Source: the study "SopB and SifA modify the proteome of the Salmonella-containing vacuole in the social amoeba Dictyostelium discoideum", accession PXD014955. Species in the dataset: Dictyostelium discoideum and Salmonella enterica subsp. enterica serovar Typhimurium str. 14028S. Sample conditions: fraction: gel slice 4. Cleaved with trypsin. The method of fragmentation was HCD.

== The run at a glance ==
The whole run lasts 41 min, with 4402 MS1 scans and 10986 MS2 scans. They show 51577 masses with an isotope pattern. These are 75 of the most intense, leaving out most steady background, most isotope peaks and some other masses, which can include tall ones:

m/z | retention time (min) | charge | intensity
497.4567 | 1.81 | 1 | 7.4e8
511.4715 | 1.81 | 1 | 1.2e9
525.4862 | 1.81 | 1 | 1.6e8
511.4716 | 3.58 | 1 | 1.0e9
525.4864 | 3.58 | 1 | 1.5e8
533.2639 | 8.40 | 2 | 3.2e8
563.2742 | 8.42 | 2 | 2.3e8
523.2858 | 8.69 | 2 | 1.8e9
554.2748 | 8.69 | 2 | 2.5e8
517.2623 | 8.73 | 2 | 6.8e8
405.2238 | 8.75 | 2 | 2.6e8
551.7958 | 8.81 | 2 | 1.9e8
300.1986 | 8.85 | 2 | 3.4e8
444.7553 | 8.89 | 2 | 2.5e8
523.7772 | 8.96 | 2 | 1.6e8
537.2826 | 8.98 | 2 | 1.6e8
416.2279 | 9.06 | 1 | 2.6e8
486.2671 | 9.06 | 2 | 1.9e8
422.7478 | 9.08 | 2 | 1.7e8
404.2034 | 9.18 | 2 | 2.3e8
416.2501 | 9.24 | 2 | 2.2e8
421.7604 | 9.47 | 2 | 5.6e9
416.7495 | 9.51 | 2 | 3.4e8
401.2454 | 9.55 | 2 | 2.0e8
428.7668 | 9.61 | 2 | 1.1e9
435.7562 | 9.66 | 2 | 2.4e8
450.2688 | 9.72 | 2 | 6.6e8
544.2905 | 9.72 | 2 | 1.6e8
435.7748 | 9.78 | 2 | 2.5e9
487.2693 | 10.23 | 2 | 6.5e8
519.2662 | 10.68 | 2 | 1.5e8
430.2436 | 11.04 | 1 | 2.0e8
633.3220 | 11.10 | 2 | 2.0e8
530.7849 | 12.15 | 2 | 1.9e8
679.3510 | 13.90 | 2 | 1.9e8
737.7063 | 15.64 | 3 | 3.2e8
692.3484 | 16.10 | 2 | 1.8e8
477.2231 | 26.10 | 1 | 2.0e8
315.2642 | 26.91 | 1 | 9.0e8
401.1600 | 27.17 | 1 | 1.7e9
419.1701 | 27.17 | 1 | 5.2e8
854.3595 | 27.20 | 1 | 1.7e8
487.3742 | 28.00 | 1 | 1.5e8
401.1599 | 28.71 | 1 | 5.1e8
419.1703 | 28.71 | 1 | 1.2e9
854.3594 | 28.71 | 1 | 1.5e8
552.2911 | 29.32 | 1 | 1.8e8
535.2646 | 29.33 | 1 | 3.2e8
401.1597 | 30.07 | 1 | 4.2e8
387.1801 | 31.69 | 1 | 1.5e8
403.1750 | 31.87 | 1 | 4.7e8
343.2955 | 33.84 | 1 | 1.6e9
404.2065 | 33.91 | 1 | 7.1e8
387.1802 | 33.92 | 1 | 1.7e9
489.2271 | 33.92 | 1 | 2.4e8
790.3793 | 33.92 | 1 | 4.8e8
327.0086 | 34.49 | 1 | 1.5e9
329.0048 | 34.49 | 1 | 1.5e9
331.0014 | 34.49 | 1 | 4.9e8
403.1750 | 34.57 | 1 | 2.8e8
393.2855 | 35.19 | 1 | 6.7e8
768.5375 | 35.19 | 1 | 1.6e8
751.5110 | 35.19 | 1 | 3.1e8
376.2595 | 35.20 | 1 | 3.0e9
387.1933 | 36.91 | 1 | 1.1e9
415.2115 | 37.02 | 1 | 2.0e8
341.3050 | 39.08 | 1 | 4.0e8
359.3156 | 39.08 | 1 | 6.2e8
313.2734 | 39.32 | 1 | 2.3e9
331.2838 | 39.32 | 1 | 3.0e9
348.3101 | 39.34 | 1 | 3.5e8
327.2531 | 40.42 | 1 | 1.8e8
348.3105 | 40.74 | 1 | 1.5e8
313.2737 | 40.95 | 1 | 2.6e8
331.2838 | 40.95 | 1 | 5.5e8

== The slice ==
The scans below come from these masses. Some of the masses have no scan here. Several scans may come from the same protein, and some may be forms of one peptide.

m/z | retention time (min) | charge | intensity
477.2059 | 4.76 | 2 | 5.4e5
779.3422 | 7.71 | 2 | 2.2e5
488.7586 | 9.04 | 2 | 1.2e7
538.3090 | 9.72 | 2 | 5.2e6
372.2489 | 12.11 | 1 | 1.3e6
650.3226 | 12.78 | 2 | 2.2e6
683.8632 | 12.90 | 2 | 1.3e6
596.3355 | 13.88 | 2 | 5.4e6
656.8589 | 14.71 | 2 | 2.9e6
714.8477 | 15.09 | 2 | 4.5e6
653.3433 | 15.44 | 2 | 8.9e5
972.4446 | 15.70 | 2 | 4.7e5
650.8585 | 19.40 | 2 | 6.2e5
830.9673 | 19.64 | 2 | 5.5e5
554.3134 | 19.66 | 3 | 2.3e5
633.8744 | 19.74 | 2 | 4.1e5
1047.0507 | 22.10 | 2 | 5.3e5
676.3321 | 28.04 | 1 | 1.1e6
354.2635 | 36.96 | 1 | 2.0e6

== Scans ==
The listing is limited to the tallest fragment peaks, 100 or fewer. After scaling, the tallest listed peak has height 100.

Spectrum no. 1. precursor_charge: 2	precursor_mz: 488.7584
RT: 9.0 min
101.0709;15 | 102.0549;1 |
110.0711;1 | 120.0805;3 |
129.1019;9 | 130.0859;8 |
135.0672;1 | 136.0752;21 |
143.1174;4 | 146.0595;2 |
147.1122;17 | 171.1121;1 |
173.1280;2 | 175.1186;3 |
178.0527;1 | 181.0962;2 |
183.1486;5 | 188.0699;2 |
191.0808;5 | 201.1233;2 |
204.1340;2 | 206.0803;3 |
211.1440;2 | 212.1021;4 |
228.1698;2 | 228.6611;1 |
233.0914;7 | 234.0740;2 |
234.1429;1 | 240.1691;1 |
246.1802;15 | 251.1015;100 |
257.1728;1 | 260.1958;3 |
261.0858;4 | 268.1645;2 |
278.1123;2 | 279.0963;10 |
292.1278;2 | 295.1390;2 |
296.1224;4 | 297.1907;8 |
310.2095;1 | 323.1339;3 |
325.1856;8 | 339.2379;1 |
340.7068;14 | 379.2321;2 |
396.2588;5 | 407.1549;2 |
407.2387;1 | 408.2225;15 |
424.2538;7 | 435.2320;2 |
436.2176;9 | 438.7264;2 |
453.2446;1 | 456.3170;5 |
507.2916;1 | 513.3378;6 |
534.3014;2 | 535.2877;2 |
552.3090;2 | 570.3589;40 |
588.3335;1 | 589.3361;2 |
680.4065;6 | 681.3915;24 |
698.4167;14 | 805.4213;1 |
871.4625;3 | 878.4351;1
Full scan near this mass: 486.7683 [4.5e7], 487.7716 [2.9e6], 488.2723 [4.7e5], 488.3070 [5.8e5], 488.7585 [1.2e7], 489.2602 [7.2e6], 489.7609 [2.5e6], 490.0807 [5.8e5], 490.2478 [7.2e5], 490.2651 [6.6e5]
Interpretation: DYQGGPIVK
Certainty: 99%
Source protein: Lysosome membrane protein 2-B (lmpB, Q9BKJ9)
Fragment assignments:
- 101.0709: imm Q
- 129.1019: y(1)-H2O
- 130.0859: y(1)-NH3
- 136.0752: imm Y
- 147.1122: y(1)
- 183.1486: int(PI-CO)
- 211.1440: int(PI)
- 212.1021: int(GGP)
- 228.1698: y(2)-H2O
- 228.6611: y(4)++
- 246.1802: y(2)
- 251.1015: a(2)
- 257.1728: y(5)++
- 261.0858: b(2)-H2O
- 268.1645: int(GPI)
- 279.0963: b(2)
- 292.1278: int(YQ)
- 310.2095: int(PIV)
- 325.1856: int(GGPI)
- 407.1549: b(3)
- 456.3170: y(4)
- 513.3378: y(5)
- 570.3589: y(6)
- 681.3915: y(7)-NH3
- 698.4167: y(7)

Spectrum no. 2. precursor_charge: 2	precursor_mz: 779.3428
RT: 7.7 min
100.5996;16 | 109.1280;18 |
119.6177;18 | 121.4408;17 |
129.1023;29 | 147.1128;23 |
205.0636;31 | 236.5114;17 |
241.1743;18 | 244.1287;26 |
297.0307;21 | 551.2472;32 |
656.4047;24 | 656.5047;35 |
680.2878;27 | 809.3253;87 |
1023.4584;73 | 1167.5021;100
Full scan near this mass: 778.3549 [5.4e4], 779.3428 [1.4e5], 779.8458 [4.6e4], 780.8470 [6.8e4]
Interpretation: VSGM[Oxidation]GSTIEEM[Oxidation]EQK
Certainty: 99%
Source protein: Protein tipD (tipD, O15736)
Fragment assignments:
- 129.1023: y(1)-H2O
- 147.1128: y(1)
- 205.0636: int(GM[Oxidation])
- 244.1287: b(3)
- 551.2472: y(4)
- 680.2878: y(5)
- 809.3253: y(6)
- 1023.4584: y(8)
- 1167.5021: y(10)

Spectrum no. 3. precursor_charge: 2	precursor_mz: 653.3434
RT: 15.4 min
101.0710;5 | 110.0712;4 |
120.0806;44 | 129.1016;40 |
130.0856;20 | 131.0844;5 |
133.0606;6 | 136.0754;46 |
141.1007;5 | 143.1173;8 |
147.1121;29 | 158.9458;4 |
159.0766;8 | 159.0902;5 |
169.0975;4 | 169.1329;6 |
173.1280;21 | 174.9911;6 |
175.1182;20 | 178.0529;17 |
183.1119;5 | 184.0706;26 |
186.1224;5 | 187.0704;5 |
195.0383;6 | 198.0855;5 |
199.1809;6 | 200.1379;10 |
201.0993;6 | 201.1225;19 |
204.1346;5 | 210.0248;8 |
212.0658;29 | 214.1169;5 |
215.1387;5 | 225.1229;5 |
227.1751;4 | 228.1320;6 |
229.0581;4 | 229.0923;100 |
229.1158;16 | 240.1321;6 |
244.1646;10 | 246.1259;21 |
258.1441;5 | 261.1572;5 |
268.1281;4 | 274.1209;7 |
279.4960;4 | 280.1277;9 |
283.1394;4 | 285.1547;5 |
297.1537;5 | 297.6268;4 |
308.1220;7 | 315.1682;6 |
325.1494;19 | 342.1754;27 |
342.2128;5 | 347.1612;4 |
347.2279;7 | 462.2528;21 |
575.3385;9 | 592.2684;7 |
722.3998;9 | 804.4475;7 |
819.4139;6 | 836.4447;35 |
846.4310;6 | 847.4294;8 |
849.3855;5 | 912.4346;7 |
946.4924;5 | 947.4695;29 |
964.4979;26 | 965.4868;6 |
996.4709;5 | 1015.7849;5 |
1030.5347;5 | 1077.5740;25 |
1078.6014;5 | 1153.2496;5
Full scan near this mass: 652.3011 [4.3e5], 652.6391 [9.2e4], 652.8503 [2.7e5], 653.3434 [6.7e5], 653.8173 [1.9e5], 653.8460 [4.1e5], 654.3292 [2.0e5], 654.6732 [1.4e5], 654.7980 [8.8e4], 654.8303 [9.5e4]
Interpretation: NNIQNFIDTVK
Certainty: 99%
Source protein: AB hydrolase-1 domain-containing protein (DDB_G0268018, Q55FN8)
Fragment assignments:
- 101.0710: imm Q
- 120.0806: imm F
- 129.1016: y(1)-H2O
- 130.0856: y(1)-NH3
- 147.1121: y(1)
- 173.1280: int(TV-CO)
- 183.1119: int(TV-H2O)
- 200.1379: int(NI-CO)
- 201.0993: a(2)
- 201.1225: int(TV)
- 212.0658: b(2)-NH3
- 228.1320: int(NI)
- 229.0923: b(2)
- 229.1158: int(ID)
- 261.1572: int(FI)
- 325.1494: b(3)-NH3
- 342.1754: b(3)
- 347.2279: y(3)
- 462.2528: y(4)
- 575.3385: y(5)
- 722.3998: y(6)
- 819.4139: y(7)-NH3
- 836.4447: y(7)
- 946.4924: y(8)-H2O
- 947.4695: y(8)-NH3
- 964.4979: y(8)
- 1077.5740: y(9)

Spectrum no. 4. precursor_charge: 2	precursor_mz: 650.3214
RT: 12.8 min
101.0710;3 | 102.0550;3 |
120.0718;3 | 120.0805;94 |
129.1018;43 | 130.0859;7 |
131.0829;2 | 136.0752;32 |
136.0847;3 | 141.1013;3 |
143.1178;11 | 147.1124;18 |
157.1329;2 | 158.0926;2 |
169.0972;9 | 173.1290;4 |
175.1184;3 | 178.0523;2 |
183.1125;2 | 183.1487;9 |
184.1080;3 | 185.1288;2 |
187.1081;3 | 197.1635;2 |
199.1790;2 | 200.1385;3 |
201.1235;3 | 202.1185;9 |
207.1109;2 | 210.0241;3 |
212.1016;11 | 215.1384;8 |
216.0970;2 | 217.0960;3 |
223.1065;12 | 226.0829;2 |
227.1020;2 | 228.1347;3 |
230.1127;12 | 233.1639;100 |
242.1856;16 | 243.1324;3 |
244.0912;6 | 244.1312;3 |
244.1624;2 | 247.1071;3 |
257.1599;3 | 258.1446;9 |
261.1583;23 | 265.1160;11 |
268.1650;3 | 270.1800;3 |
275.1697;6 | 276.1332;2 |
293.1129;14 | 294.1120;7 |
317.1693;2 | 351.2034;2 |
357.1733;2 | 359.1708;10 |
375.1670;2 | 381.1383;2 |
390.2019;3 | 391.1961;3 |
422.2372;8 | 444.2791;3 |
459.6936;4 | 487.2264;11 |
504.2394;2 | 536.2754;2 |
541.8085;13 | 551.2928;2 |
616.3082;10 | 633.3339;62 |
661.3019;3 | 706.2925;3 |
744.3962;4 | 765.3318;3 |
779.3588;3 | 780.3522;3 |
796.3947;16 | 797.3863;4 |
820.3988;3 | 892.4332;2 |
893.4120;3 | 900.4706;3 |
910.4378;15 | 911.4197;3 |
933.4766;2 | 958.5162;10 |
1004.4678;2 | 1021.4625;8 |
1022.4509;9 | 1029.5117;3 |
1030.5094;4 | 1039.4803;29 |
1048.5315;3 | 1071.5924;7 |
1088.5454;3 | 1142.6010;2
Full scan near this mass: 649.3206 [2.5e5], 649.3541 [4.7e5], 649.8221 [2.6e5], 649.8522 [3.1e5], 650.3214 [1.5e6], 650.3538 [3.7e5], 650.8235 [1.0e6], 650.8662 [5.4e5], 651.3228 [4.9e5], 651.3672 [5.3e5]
Interpretation: FIENYPNFQK
Certainty: 99%
Source protein: Vacuolar protein sorting-associated protein 45 (vps45, Q54GE3)
Fragment assignments:
- 101.0710: imm Q
- 102.0550: imm E
- 120.0805: imm F
- 129.1018: y(1)-H2O
- 130.0859: y(1)-NH3
- 136.0752: imm Y
- 147.1124: y(1)
- 184.1080: int(PN-CO)
- 212.1016: int(PN)
- 215.1384: int(IE-CO)
- 216.0970: int(EN-CO)
- 226.0829: int(EN-H2O)
- 233.1639: a(2)
- 243.1324: int(IE)
- 244.0912: int(EN)
- 257.1599: y(2)-H2O
- 258.1446: y(2)-NH3
- 261.1583: b(2)
- 275.1697: y(2)
- 276.1332: int(FQ)
- 317.1693: y(5)++
- 357.1733: int(IEN)
- 359.1708: int(PNF)
- 375.1670: int(NYP)
- 390.2019: b(3)
- 422.2372: y(3)
- 487.2264: int(PNFQ)
- 504.2394: b(4)
- 536.2754: y(4)
- 616.3082: y(5)-NH3
- 633.3339: y(5)
- 796.3947: y(6)
- 893.4120: y(7)-NH3
- 910.4378: y(7)
- 1021.4625: y(8)-H2O
- 1022.4509: y(8)-NH3
- 1039.4803: y(8)

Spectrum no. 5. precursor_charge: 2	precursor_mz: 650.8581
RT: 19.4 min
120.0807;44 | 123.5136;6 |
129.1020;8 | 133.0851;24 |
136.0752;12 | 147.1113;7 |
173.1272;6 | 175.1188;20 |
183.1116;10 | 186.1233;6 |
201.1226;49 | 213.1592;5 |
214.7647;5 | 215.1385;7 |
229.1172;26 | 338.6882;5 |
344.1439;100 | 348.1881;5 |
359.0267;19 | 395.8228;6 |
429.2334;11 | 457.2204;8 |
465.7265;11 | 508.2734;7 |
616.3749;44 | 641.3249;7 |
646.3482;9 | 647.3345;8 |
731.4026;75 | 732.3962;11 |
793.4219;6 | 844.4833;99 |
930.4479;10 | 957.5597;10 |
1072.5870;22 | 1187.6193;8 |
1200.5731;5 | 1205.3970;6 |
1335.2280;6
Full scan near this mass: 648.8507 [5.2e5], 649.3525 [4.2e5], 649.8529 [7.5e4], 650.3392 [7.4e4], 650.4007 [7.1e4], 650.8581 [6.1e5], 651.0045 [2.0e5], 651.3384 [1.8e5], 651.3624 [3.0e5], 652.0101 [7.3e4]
Interpretation: LDDILDSLQIR
Certainty: 99%
Source protein: AB hydrolase-1 domain-containing protein (DDB_G0268018, Q55FN8)
Fragment assignments:
- 175.1188: y(1)
- 201.1226: a(2)
- 229.1172: b(2)
- 344.1439: b(3)
- 429.2334: a(4)
- 457.2204: b(4)
- 616.3749: y(5)
- 731.4026: y(6)
- 844.4833: y(7)
- 957.5597: y(8)
- 1072.5870: y(9)
- 1187.6193: y(10)

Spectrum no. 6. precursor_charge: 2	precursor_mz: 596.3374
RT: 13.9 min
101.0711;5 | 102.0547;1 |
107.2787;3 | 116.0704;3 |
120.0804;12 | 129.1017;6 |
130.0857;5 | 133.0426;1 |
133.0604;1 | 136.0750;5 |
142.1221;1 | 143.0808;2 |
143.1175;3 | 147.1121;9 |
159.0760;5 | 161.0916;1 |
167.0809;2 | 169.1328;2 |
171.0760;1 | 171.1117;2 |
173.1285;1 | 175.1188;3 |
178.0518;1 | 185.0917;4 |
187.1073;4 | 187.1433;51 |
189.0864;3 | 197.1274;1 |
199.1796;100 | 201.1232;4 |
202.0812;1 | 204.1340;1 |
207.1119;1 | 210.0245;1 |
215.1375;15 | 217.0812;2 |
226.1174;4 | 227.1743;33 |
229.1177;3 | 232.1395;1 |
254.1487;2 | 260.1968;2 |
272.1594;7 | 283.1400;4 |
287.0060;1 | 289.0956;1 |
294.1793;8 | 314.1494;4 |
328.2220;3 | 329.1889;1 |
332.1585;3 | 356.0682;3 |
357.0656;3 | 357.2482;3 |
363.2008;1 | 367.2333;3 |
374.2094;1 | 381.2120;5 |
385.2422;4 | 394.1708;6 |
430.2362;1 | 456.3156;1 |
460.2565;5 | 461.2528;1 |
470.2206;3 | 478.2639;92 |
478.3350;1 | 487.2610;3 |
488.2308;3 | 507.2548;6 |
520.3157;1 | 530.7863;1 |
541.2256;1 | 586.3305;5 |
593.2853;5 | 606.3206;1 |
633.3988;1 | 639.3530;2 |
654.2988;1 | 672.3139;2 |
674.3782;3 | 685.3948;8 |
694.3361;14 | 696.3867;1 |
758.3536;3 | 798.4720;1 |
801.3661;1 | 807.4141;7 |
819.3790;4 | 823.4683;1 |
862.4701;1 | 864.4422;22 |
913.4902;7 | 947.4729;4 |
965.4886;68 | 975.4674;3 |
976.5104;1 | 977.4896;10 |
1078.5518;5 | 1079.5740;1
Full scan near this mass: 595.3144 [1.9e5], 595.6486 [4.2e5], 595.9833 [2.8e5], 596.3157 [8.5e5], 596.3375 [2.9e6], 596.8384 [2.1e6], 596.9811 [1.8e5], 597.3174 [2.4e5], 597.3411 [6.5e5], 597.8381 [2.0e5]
Interpretation: IITGLTDPSFK
Certainty: 99%
Source protein: Lysosome membrane protein 2-B (lmpB, Q9BKJ9)
Fragment assignments:
- 120.0804: imm F
- 129.1017: y(1)-H2O
- 130.0857: y(1)-NH3
- 143.1175: int(GL-CO)
- 147.1121: y(1)
- 159.0760: int(TG)
- 167.0809: int(PS-H2O)
- 171.1117: int(GL)
- 185.0917: int(PS)
- 187.1433: int(IT-CO)
- 189.0864: int(TD-CO)
- 197.1274: int(IT-H2O)
- 199.1796: a(2)
- 215.1375: int(IT)
- 217.0812: int(TD)
- 227.1743: b(2)
- 254.1487: int(ITG-H2O)
- 272.1594: int(ITG)
- 294.1793: y(2)
- 314.1494: int(PSF-H2O)
- 328.2220: b(3)
- 332.1585: int(PSF)
- 357.2482: a(4)
- 363.2008: y(3)-H2O
- 367.2333: b(4)-H2O
- 381.2120: y(3)
- 385.2422: b(4)
- 460.2565: y(4)-H2O
- 478.2639: y(4)
- 530.7863: y(10)-H2O++
- 593.2853: y(5)
- 694.3361: y(6)
- 696.3867: b(7)-H2O
- 807.4141: y(7)
- 864.4422: y(8)
- 947.4729: y(9)-H2O
- 965.4886: y(9)

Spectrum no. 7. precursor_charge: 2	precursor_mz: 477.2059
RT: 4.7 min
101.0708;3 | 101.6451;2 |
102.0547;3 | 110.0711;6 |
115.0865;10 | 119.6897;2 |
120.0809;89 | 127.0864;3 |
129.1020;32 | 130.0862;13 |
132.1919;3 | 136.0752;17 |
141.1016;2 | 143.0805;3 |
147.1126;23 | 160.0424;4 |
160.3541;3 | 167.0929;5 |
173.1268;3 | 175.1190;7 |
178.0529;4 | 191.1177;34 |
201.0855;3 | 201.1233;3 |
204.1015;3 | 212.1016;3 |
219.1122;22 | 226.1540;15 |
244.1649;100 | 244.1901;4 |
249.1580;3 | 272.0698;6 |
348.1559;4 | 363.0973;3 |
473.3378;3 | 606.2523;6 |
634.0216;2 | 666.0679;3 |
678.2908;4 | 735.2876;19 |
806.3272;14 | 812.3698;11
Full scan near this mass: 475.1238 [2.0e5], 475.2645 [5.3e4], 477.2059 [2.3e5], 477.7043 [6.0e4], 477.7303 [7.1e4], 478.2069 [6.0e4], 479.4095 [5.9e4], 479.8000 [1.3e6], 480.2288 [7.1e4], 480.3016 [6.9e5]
Interpretation: FAEC[Carbamidomethyl]SDPK
Certainty: 99%
Source protein: Lysosome membrane protein 2-B (lmpB, Q9BKJ9)
Fragment assignments:
- 102.0547: imm E
- 120.0809: imm F
- 129.1020: y(1)-H2O
- 130.0862: y(1)-NH3
- 147.1126: y(1)
- 191.1177: a(2)
- 201.0855: int(AE)
- 219.1122: b(2)
- 226.1540: y(2)-H2O
- 244.1649: y(2)
- 348.1559: b(3)
- 363.0973: int(C[Carbamidomethyl]SD)
- 606.2523: y(5)
- 735.2876: y(6)
- 806.3272: y(7)

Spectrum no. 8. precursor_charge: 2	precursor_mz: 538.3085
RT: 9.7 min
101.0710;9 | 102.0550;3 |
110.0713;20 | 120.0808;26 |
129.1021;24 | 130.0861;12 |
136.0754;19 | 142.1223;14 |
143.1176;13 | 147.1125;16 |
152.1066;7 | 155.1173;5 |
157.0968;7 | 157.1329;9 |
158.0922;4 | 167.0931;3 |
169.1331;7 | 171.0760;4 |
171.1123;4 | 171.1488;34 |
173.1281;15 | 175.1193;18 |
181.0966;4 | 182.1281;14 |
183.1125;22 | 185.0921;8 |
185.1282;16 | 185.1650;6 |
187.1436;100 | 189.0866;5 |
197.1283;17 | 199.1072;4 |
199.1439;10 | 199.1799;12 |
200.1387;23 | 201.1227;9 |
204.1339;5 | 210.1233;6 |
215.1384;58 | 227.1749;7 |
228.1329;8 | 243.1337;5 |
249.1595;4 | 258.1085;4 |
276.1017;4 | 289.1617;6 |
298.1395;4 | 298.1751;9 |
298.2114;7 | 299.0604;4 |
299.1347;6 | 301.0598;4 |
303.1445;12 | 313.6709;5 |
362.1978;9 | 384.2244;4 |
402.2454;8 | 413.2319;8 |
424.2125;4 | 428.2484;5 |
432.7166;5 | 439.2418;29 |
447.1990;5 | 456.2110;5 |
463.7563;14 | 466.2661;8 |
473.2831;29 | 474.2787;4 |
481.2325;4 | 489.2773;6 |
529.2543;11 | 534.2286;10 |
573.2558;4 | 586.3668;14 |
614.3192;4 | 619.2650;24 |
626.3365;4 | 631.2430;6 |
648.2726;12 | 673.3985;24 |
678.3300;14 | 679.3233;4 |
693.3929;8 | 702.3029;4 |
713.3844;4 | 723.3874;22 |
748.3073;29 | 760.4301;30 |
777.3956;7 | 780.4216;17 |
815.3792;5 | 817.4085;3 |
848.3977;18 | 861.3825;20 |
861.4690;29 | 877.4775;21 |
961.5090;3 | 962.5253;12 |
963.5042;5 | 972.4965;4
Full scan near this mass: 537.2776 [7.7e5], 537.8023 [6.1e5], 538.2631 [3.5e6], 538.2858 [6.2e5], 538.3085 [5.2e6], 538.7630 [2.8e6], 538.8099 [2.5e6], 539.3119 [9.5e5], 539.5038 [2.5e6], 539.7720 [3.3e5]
Interpretation: LTTSSIALNR
Certainty: 99%
Source protein: AB hydrolase-1 domain-containing protein (DDB_G0268018, Q55FN8)
Fragment assignments:
- 158.0922: y(1)-NH3
- 175.1193: y(1)
- 187.1436: a(2)
- 197.1283: b(2)-H2O
- 215.1384: b(2)
- 289.1617: y(2)
- 298.1751: b(3)-H2O
- 298.2114: int(IAL)
- 402.2454: y(3)
- 473.2831: y(4)
- 586.3668: y(5)
- 673.3985: y(6)
- 760.4301: y(7)
- 962.5253: y(9)

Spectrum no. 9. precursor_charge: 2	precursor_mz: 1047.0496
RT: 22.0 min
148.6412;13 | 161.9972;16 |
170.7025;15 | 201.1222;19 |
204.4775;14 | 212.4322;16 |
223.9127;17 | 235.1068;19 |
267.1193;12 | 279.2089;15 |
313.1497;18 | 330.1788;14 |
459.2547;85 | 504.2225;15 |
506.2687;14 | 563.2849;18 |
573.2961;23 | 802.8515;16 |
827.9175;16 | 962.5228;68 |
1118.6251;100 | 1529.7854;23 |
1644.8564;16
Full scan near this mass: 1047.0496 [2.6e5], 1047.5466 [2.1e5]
Interpretation: FSLTDPTNVGVYLLNPAGSK
Certainty: 90%
Source protein: Lysosome membrane protein 2-B (lmpB, Q9BKJ9)
Fragment assignments:
- 201.1222: int(SL)
- 235.1068: b(2)
- 313.1497: int(PTN)
- 330.1788: b(3)-H2O
- 459.2547: y(5)
- 573.2961: y(6)
- 962.5228: y(9)
- 1118.6251: y(11)
- 1644.8564: y(16)

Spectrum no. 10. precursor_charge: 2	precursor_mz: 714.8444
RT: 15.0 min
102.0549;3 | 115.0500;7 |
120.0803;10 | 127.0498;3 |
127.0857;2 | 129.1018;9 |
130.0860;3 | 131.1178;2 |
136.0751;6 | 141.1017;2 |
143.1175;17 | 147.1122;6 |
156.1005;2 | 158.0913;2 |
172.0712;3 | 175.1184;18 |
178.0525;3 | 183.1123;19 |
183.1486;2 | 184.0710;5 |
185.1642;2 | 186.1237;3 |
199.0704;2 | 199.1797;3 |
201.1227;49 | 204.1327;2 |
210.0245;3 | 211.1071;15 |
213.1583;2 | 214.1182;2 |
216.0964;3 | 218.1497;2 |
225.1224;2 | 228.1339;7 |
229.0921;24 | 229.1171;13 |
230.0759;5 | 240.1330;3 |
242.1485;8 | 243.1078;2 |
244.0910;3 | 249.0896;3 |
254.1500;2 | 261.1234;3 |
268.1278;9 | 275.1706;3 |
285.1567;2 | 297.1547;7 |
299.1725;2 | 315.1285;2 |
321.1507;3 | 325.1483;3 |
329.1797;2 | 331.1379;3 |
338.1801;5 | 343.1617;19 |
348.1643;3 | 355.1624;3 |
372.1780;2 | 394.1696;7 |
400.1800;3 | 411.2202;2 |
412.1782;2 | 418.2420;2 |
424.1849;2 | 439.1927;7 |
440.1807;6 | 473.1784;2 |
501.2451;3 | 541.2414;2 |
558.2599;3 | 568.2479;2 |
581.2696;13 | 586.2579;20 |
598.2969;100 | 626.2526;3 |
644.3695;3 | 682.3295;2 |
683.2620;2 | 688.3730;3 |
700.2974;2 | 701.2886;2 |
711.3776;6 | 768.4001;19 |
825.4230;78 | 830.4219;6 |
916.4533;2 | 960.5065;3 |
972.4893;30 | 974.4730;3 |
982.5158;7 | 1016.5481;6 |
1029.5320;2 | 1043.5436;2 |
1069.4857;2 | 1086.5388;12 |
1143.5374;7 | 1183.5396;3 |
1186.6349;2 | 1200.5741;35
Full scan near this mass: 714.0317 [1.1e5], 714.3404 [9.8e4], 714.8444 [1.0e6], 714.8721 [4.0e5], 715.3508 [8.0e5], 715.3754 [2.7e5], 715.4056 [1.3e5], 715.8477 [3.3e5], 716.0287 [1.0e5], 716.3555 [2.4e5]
Interpretation: EVGGNFGGIPYYR
Certainty: 90%
Source protein: Lysosome membrane protein 2-B (lmpB, Q9BKJ9)
Fragment assignments:
- 102.0549: a(1)
- 115.0500: int(GG)
- 120.0803: imm F
- 136.0751: imm Y
- 158.0913: y(1)-NH3
- 172.0712: int(GN)
- 175.1184: y(1)
- 201.1227: a(2)
- 211.1071: b(2)-H2O
- 214.1182: int(VGG)
- 228.1339: int(GGI)
- 229.0921: int(GGN)
- 229.1171: b(2)
- 261.1234: int(PY)
- 268.1278: b(3)-H2O
- 321.1507: y(2)-NH3
- 325.1483: b(4)-H2O
- 338.1801: y(2)
- 343.1617: b(4)
- 424.1849: int(PYY)
- 439.1927: b(5)-H2O
- 440.1807: b(5)-NH3
- 501.2451: y(3)
- 581.2696: y(4)-NH3
- 586.2579: b(6)-H2O
- 598.2969: y(4)
- 700.2974: b(8)-H2O
- 701.2886: b(8)-NH3
- 711.3776: y(5)
- 768.4001: y(6)
- 825.4230: y(7)
- 972.4893: y(8)
- 1086.5388: y(9)
- 1183.5396: y(11)-NH3
- 1200.5741: y(11)

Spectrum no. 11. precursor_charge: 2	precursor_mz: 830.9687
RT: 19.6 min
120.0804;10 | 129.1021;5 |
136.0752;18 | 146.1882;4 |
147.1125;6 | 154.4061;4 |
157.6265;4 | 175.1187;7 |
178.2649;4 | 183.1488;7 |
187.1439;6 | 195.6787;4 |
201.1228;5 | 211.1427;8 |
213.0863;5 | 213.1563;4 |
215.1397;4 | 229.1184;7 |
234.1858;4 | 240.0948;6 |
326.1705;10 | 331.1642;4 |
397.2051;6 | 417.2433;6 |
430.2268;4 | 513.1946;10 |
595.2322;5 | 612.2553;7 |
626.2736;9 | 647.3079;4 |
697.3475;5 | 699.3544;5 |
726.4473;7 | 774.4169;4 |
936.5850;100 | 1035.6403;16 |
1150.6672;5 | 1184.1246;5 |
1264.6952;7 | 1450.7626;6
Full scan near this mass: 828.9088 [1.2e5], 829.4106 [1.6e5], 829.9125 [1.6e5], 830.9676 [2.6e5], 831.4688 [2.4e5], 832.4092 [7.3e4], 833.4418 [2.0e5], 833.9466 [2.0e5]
Interpretation: LPDANDVPIPIVLER
Certainty: 99%
Source protein: Protein tipD (tipD, O15736)
Fragment assignments:
- 175.1187: y(1)
- 183.1488: a(2)
- 211.1427: b(2)
- 213.0863: int(PD)
- 213.1563: int(IV)
- 326.1705: b(3)
- 397.2051: b(4)
- 417.2433: y(3)
- 612.2553: int(PDANDV)
- 626.2736: b(6)
- 726.4473: y(6)
- 774.4169: y(14)++
- 936.5850: y(8)
- 1035.6403: y(9)
- 1150.6672: y(10)
- 1264.6952: y(11)
- 1450.7626: y(13)

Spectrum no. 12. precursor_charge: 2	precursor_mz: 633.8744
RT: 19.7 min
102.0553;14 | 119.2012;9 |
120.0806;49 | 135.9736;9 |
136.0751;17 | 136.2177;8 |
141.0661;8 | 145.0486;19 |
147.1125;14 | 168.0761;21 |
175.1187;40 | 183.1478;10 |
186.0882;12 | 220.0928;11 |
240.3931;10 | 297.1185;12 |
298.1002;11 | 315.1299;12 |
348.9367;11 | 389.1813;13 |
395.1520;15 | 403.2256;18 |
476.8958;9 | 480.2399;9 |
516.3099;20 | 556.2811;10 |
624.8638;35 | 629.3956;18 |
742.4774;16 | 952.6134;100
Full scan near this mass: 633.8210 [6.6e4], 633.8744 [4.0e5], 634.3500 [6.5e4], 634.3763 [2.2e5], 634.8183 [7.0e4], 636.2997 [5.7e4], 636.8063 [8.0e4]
Interpretation: QGEPLLLILDR
Certainty: 99%
Source protein: Vacuolar protein sorting-associated protein 45 (vps45, Q54GE3)
Fragment assignments:
- 102.0553: imm E
- 168.0761: b(2)-H2O
- 175.1187: y(1)
- 186.0882: b(2)
- 297.1185: b(3)-H2O
- 298.1002: b(3)-NH3
- 315.1299: b(3)
- 395.1520: b(4)-NH3
- 403.2256: y(3)
- 516.3099: y(4)
- 624.8638: p-H2O++
- 629.3956: y(5)
- 742.4774: y(6)
- 952.6134: y(8)

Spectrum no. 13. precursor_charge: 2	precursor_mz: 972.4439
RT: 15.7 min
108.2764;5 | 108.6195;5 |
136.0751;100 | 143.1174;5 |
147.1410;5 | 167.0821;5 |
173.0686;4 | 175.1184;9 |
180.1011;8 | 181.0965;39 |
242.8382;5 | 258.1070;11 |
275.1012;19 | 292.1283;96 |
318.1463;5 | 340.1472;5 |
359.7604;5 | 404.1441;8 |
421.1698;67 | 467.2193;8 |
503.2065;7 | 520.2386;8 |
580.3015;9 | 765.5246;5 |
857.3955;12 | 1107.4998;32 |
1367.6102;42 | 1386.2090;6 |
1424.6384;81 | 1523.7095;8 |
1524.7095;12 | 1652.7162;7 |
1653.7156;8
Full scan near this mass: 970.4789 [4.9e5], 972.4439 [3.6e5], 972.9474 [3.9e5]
Interpretation: YQEVGPYSYNYIYER
Certainty: 99%
Source protein: Lysosome membrane protein 2-B (lmpB, Q9BKJ9)
Fragment assignments:
- 136.0751: imm Y
- 175.1184: y(1)
- 258.1070: int(QE)
- 275.1012: b(2)-NH3
- 292.1283: b(2)
- 404.1441: b(3)-NH3
- 421.1698: b(3)
- 467.2193: y(3)
- 503.2065: b(4)-NH3
- 520.2386: b(4)
- 580.3015: y(4)
- 857.3955: y(6)
- 1107.4998: y(8)
- 1367.6102: y(10)
- 1424.6384: y(11)
- 1523.7095: y(12)
- 1524.7095: y(12) isotope

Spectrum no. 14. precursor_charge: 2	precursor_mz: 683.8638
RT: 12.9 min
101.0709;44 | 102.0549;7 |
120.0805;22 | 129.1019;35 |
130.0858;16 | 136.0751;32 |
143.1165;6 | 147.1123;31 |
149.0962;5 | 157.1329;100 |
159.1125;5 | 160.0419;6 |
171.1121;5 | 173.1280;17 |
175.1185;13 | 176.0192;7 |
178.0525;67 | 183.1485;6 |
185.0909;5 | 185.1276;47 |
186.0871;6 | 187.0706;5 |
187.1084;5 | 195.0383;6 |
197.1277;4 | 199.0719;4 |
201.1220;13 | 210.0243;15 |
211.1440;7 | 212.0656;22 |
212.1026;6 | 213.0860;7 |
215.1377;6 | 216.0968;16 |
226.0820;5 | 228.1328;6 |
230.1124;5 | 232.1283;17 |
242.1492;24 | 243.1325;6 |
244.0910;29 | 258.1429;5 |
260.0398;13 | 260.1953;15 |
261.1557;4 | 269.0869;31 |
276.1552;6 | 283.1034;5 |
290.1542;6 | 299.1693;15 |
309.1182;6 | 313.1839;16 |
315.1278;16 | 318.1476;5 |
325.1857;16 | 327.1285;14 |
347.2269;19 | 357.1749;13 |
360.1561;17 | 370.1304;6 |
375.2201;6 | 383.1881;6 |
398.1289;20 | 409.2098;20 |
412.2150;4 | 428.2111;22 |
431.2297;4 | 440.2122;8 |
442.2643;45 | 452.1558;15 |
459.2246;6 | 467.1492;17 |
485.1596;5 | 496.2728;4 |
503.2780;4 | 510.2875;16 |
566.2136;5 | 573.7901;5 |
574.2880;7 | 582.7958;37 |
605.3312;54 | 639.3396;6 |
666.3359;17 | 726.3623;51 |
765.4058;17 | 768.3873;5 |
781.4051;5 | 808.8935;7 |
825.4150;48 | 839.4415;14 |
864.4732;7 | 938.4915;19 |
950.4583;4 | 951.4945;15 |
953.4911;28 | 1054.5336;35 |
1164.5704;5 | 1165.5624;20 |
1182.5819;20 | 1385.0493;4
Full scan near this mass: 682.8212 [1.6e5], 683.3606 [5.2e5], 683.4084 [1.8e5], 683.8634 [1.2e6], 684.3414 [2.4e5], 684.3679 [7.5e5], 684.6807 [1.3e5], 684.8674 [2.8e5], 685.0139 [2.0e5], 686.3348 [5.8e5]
Interpretation: AIQTNLSEYSIK
Certainty: 99%
Source protein: Probable ATP-dependent RNA helicase ddx56 (ddx56, Q54VF1)
Fragment assignments:
- 101.0709: imm Q
- 102.0549: imm E
- 129.1019: y(1)-H2O
- 130.0858: y(1)-NH3
- 136.0751: imm Y
- 147.1123: y(1)
- 157.1329: a(2)
- 185.1276: b(2)
- 260.1953: y(2)
- 313.1839: b(3)
- 347.2269: y(3)
- 510.2875: y(4)
- 582.7958: y(10)-H2O++
- 639.3396: y(5)
- 726.3623: y(6)
- 839.4415: y(7)
- 953.4911: y(8)
- 1054.5336: y(9)
- 1164.5704: y(10)-H2O
- 1165.5624: y(10)-NH3
- 1182.5819: y(10)

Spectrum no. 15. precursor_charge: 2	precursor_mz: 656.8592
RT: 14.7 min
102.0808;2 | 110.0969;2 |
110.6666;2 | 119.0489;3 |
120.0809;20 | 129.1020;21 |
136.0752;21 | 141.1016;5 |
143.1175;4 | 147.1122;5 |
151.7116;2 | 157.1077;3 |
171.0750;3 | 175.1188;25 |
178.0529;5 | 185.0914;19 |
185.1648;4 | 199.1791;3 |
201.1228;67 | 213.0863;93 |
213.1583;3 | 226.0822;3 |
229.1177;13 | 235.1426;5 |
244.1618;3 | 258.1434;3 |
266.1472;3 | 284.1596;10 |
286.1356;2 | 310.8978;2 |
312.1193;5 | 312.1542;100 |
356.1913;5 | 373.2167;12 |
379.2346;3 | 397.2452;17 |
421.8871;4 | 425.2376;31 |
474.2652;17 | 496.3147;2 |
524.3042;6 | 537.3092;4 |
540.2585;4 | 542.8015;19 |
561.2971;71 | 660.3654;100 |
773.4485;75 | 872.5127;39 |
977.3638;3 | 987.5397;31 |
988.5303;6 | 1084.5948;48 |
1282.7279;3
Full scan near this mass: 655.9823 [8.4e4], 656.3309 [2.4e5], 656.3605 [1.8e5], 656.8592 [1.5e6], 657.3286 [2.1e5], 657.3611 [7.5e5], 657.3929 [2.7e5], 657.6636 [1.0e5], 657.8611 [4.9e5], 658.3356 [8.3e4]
Interpretation: DIPDVIVSTPTR
Certainty: 99%
Source protein: Probable ATP-dependent RNA helicase ddx56 (ddx56, Q54VF1)
Fragment assignments:
- 157.1077: y(1)-H2O
- 175.1188: y(1)
- 185.0914: int(PD-CO)
- 185.1648: int(VI-CO)
- 201.1228: a(2)
- 213.0863: int(PD)
- 213.1583: int(VI)
- 229.1177: b(2)
- 312.1542: int(PDV)
- 356.1913: y(3)-NH3
- 373.2167: y(3)
- 425.2376: int(IPDV)
- 474.2652: y(4)
- 524.3042: int(PDVIV)
- 540.2585: b(5)
- 542.8015: y(10)++
- 561.2971: y(5)
- 660.3654: y(6)
- 773.4485: y(7)
- 872.5127: y(8)
- 987.5397: y(9)
- 1084.5948: y(10)

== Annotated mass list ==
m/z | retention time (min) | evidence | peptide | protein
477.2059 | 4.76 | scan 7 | FAEC[Carbamidomethyl]SDPK | lmpB
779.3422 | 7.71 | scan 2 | VSGM[Oxidation]GSTIEEM[Oxidation]EQK | tipD
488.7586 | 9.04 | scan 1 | DYQGGPIVK | lmpB
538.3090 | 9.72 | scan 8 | LTTSSIALNR | AB hydrolase-1 domain-containing protein (Q55FN8)
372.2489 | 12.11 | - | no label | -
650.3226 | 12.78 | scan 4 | FIENYPNFQK | vps45
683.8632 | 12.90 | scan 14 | AIQTNLSEYSIK | ddx56
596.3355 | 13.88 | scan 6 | IITGLTDPSFK | lmpB
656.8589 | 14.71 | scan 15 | DIPDVIVSTPTR | ddx56
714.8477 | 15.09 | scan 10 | EVGGNFGGIPYYR | lmpB
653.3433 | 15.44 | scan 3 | NNIQNFIDTVK | AB hydrolase-1 domain-containing protein (Q55FN8)
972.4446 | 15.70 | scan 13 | YQEVGPYSYNYIYER | lmpB
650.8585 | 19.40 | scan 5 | LDDILDSLQIR | AB hydrolase-1 domain-containing protein (Q55FN8)
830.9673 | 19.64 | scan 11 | LPDANDVPIPIVLER | tipD
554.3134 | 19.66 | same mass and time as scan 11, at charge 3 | LPDANDVPIPIVLER | tipD
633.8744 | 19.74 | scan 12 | QGEPLLLILDR | vps45
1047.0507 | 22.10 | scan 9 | FSLTDPTNVGVYLLNPAGSK | lmpB
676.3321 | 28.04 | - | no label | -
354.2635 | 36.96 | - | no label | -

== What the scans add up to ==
- Scans 1, 6, 7, 9, 10 and 13: 6 peptides of Lysosome membrane protein 2-B (lmpB, Q9BKJ9). These scans cover residues 91-105, 173-183, 257-276, 314-321, 448-456 and 572-584 of its 755 residues.
- Scans 2 and 11: 2 peptides of Protein tipD (tipD, O15736). These scans cover residues 123-136 and 289-303 of its 612 residues.
- Scans 3, 5 and 8: 3 peptides of AB hydrolase-1 domain-containing protein (DDB_G0268018, Q55FN8). These scans cover residues 243-253, 350-360 and 372-381 of its 531 residues.
- Scans 4 and 12: 2 peptides of Vacuolar protein sorting-associated protein 45 (vps45, Q54GE3). These scans cover residues 211-221 and 316-325 of its 563 residues.
- Scans 14 and 15: 2 peptides of Probable ATP-dependent RNA helicase ddx56 (ddx56, Q54VF1). These scans cover residues 147-158 and 239-250 of its 685 residues.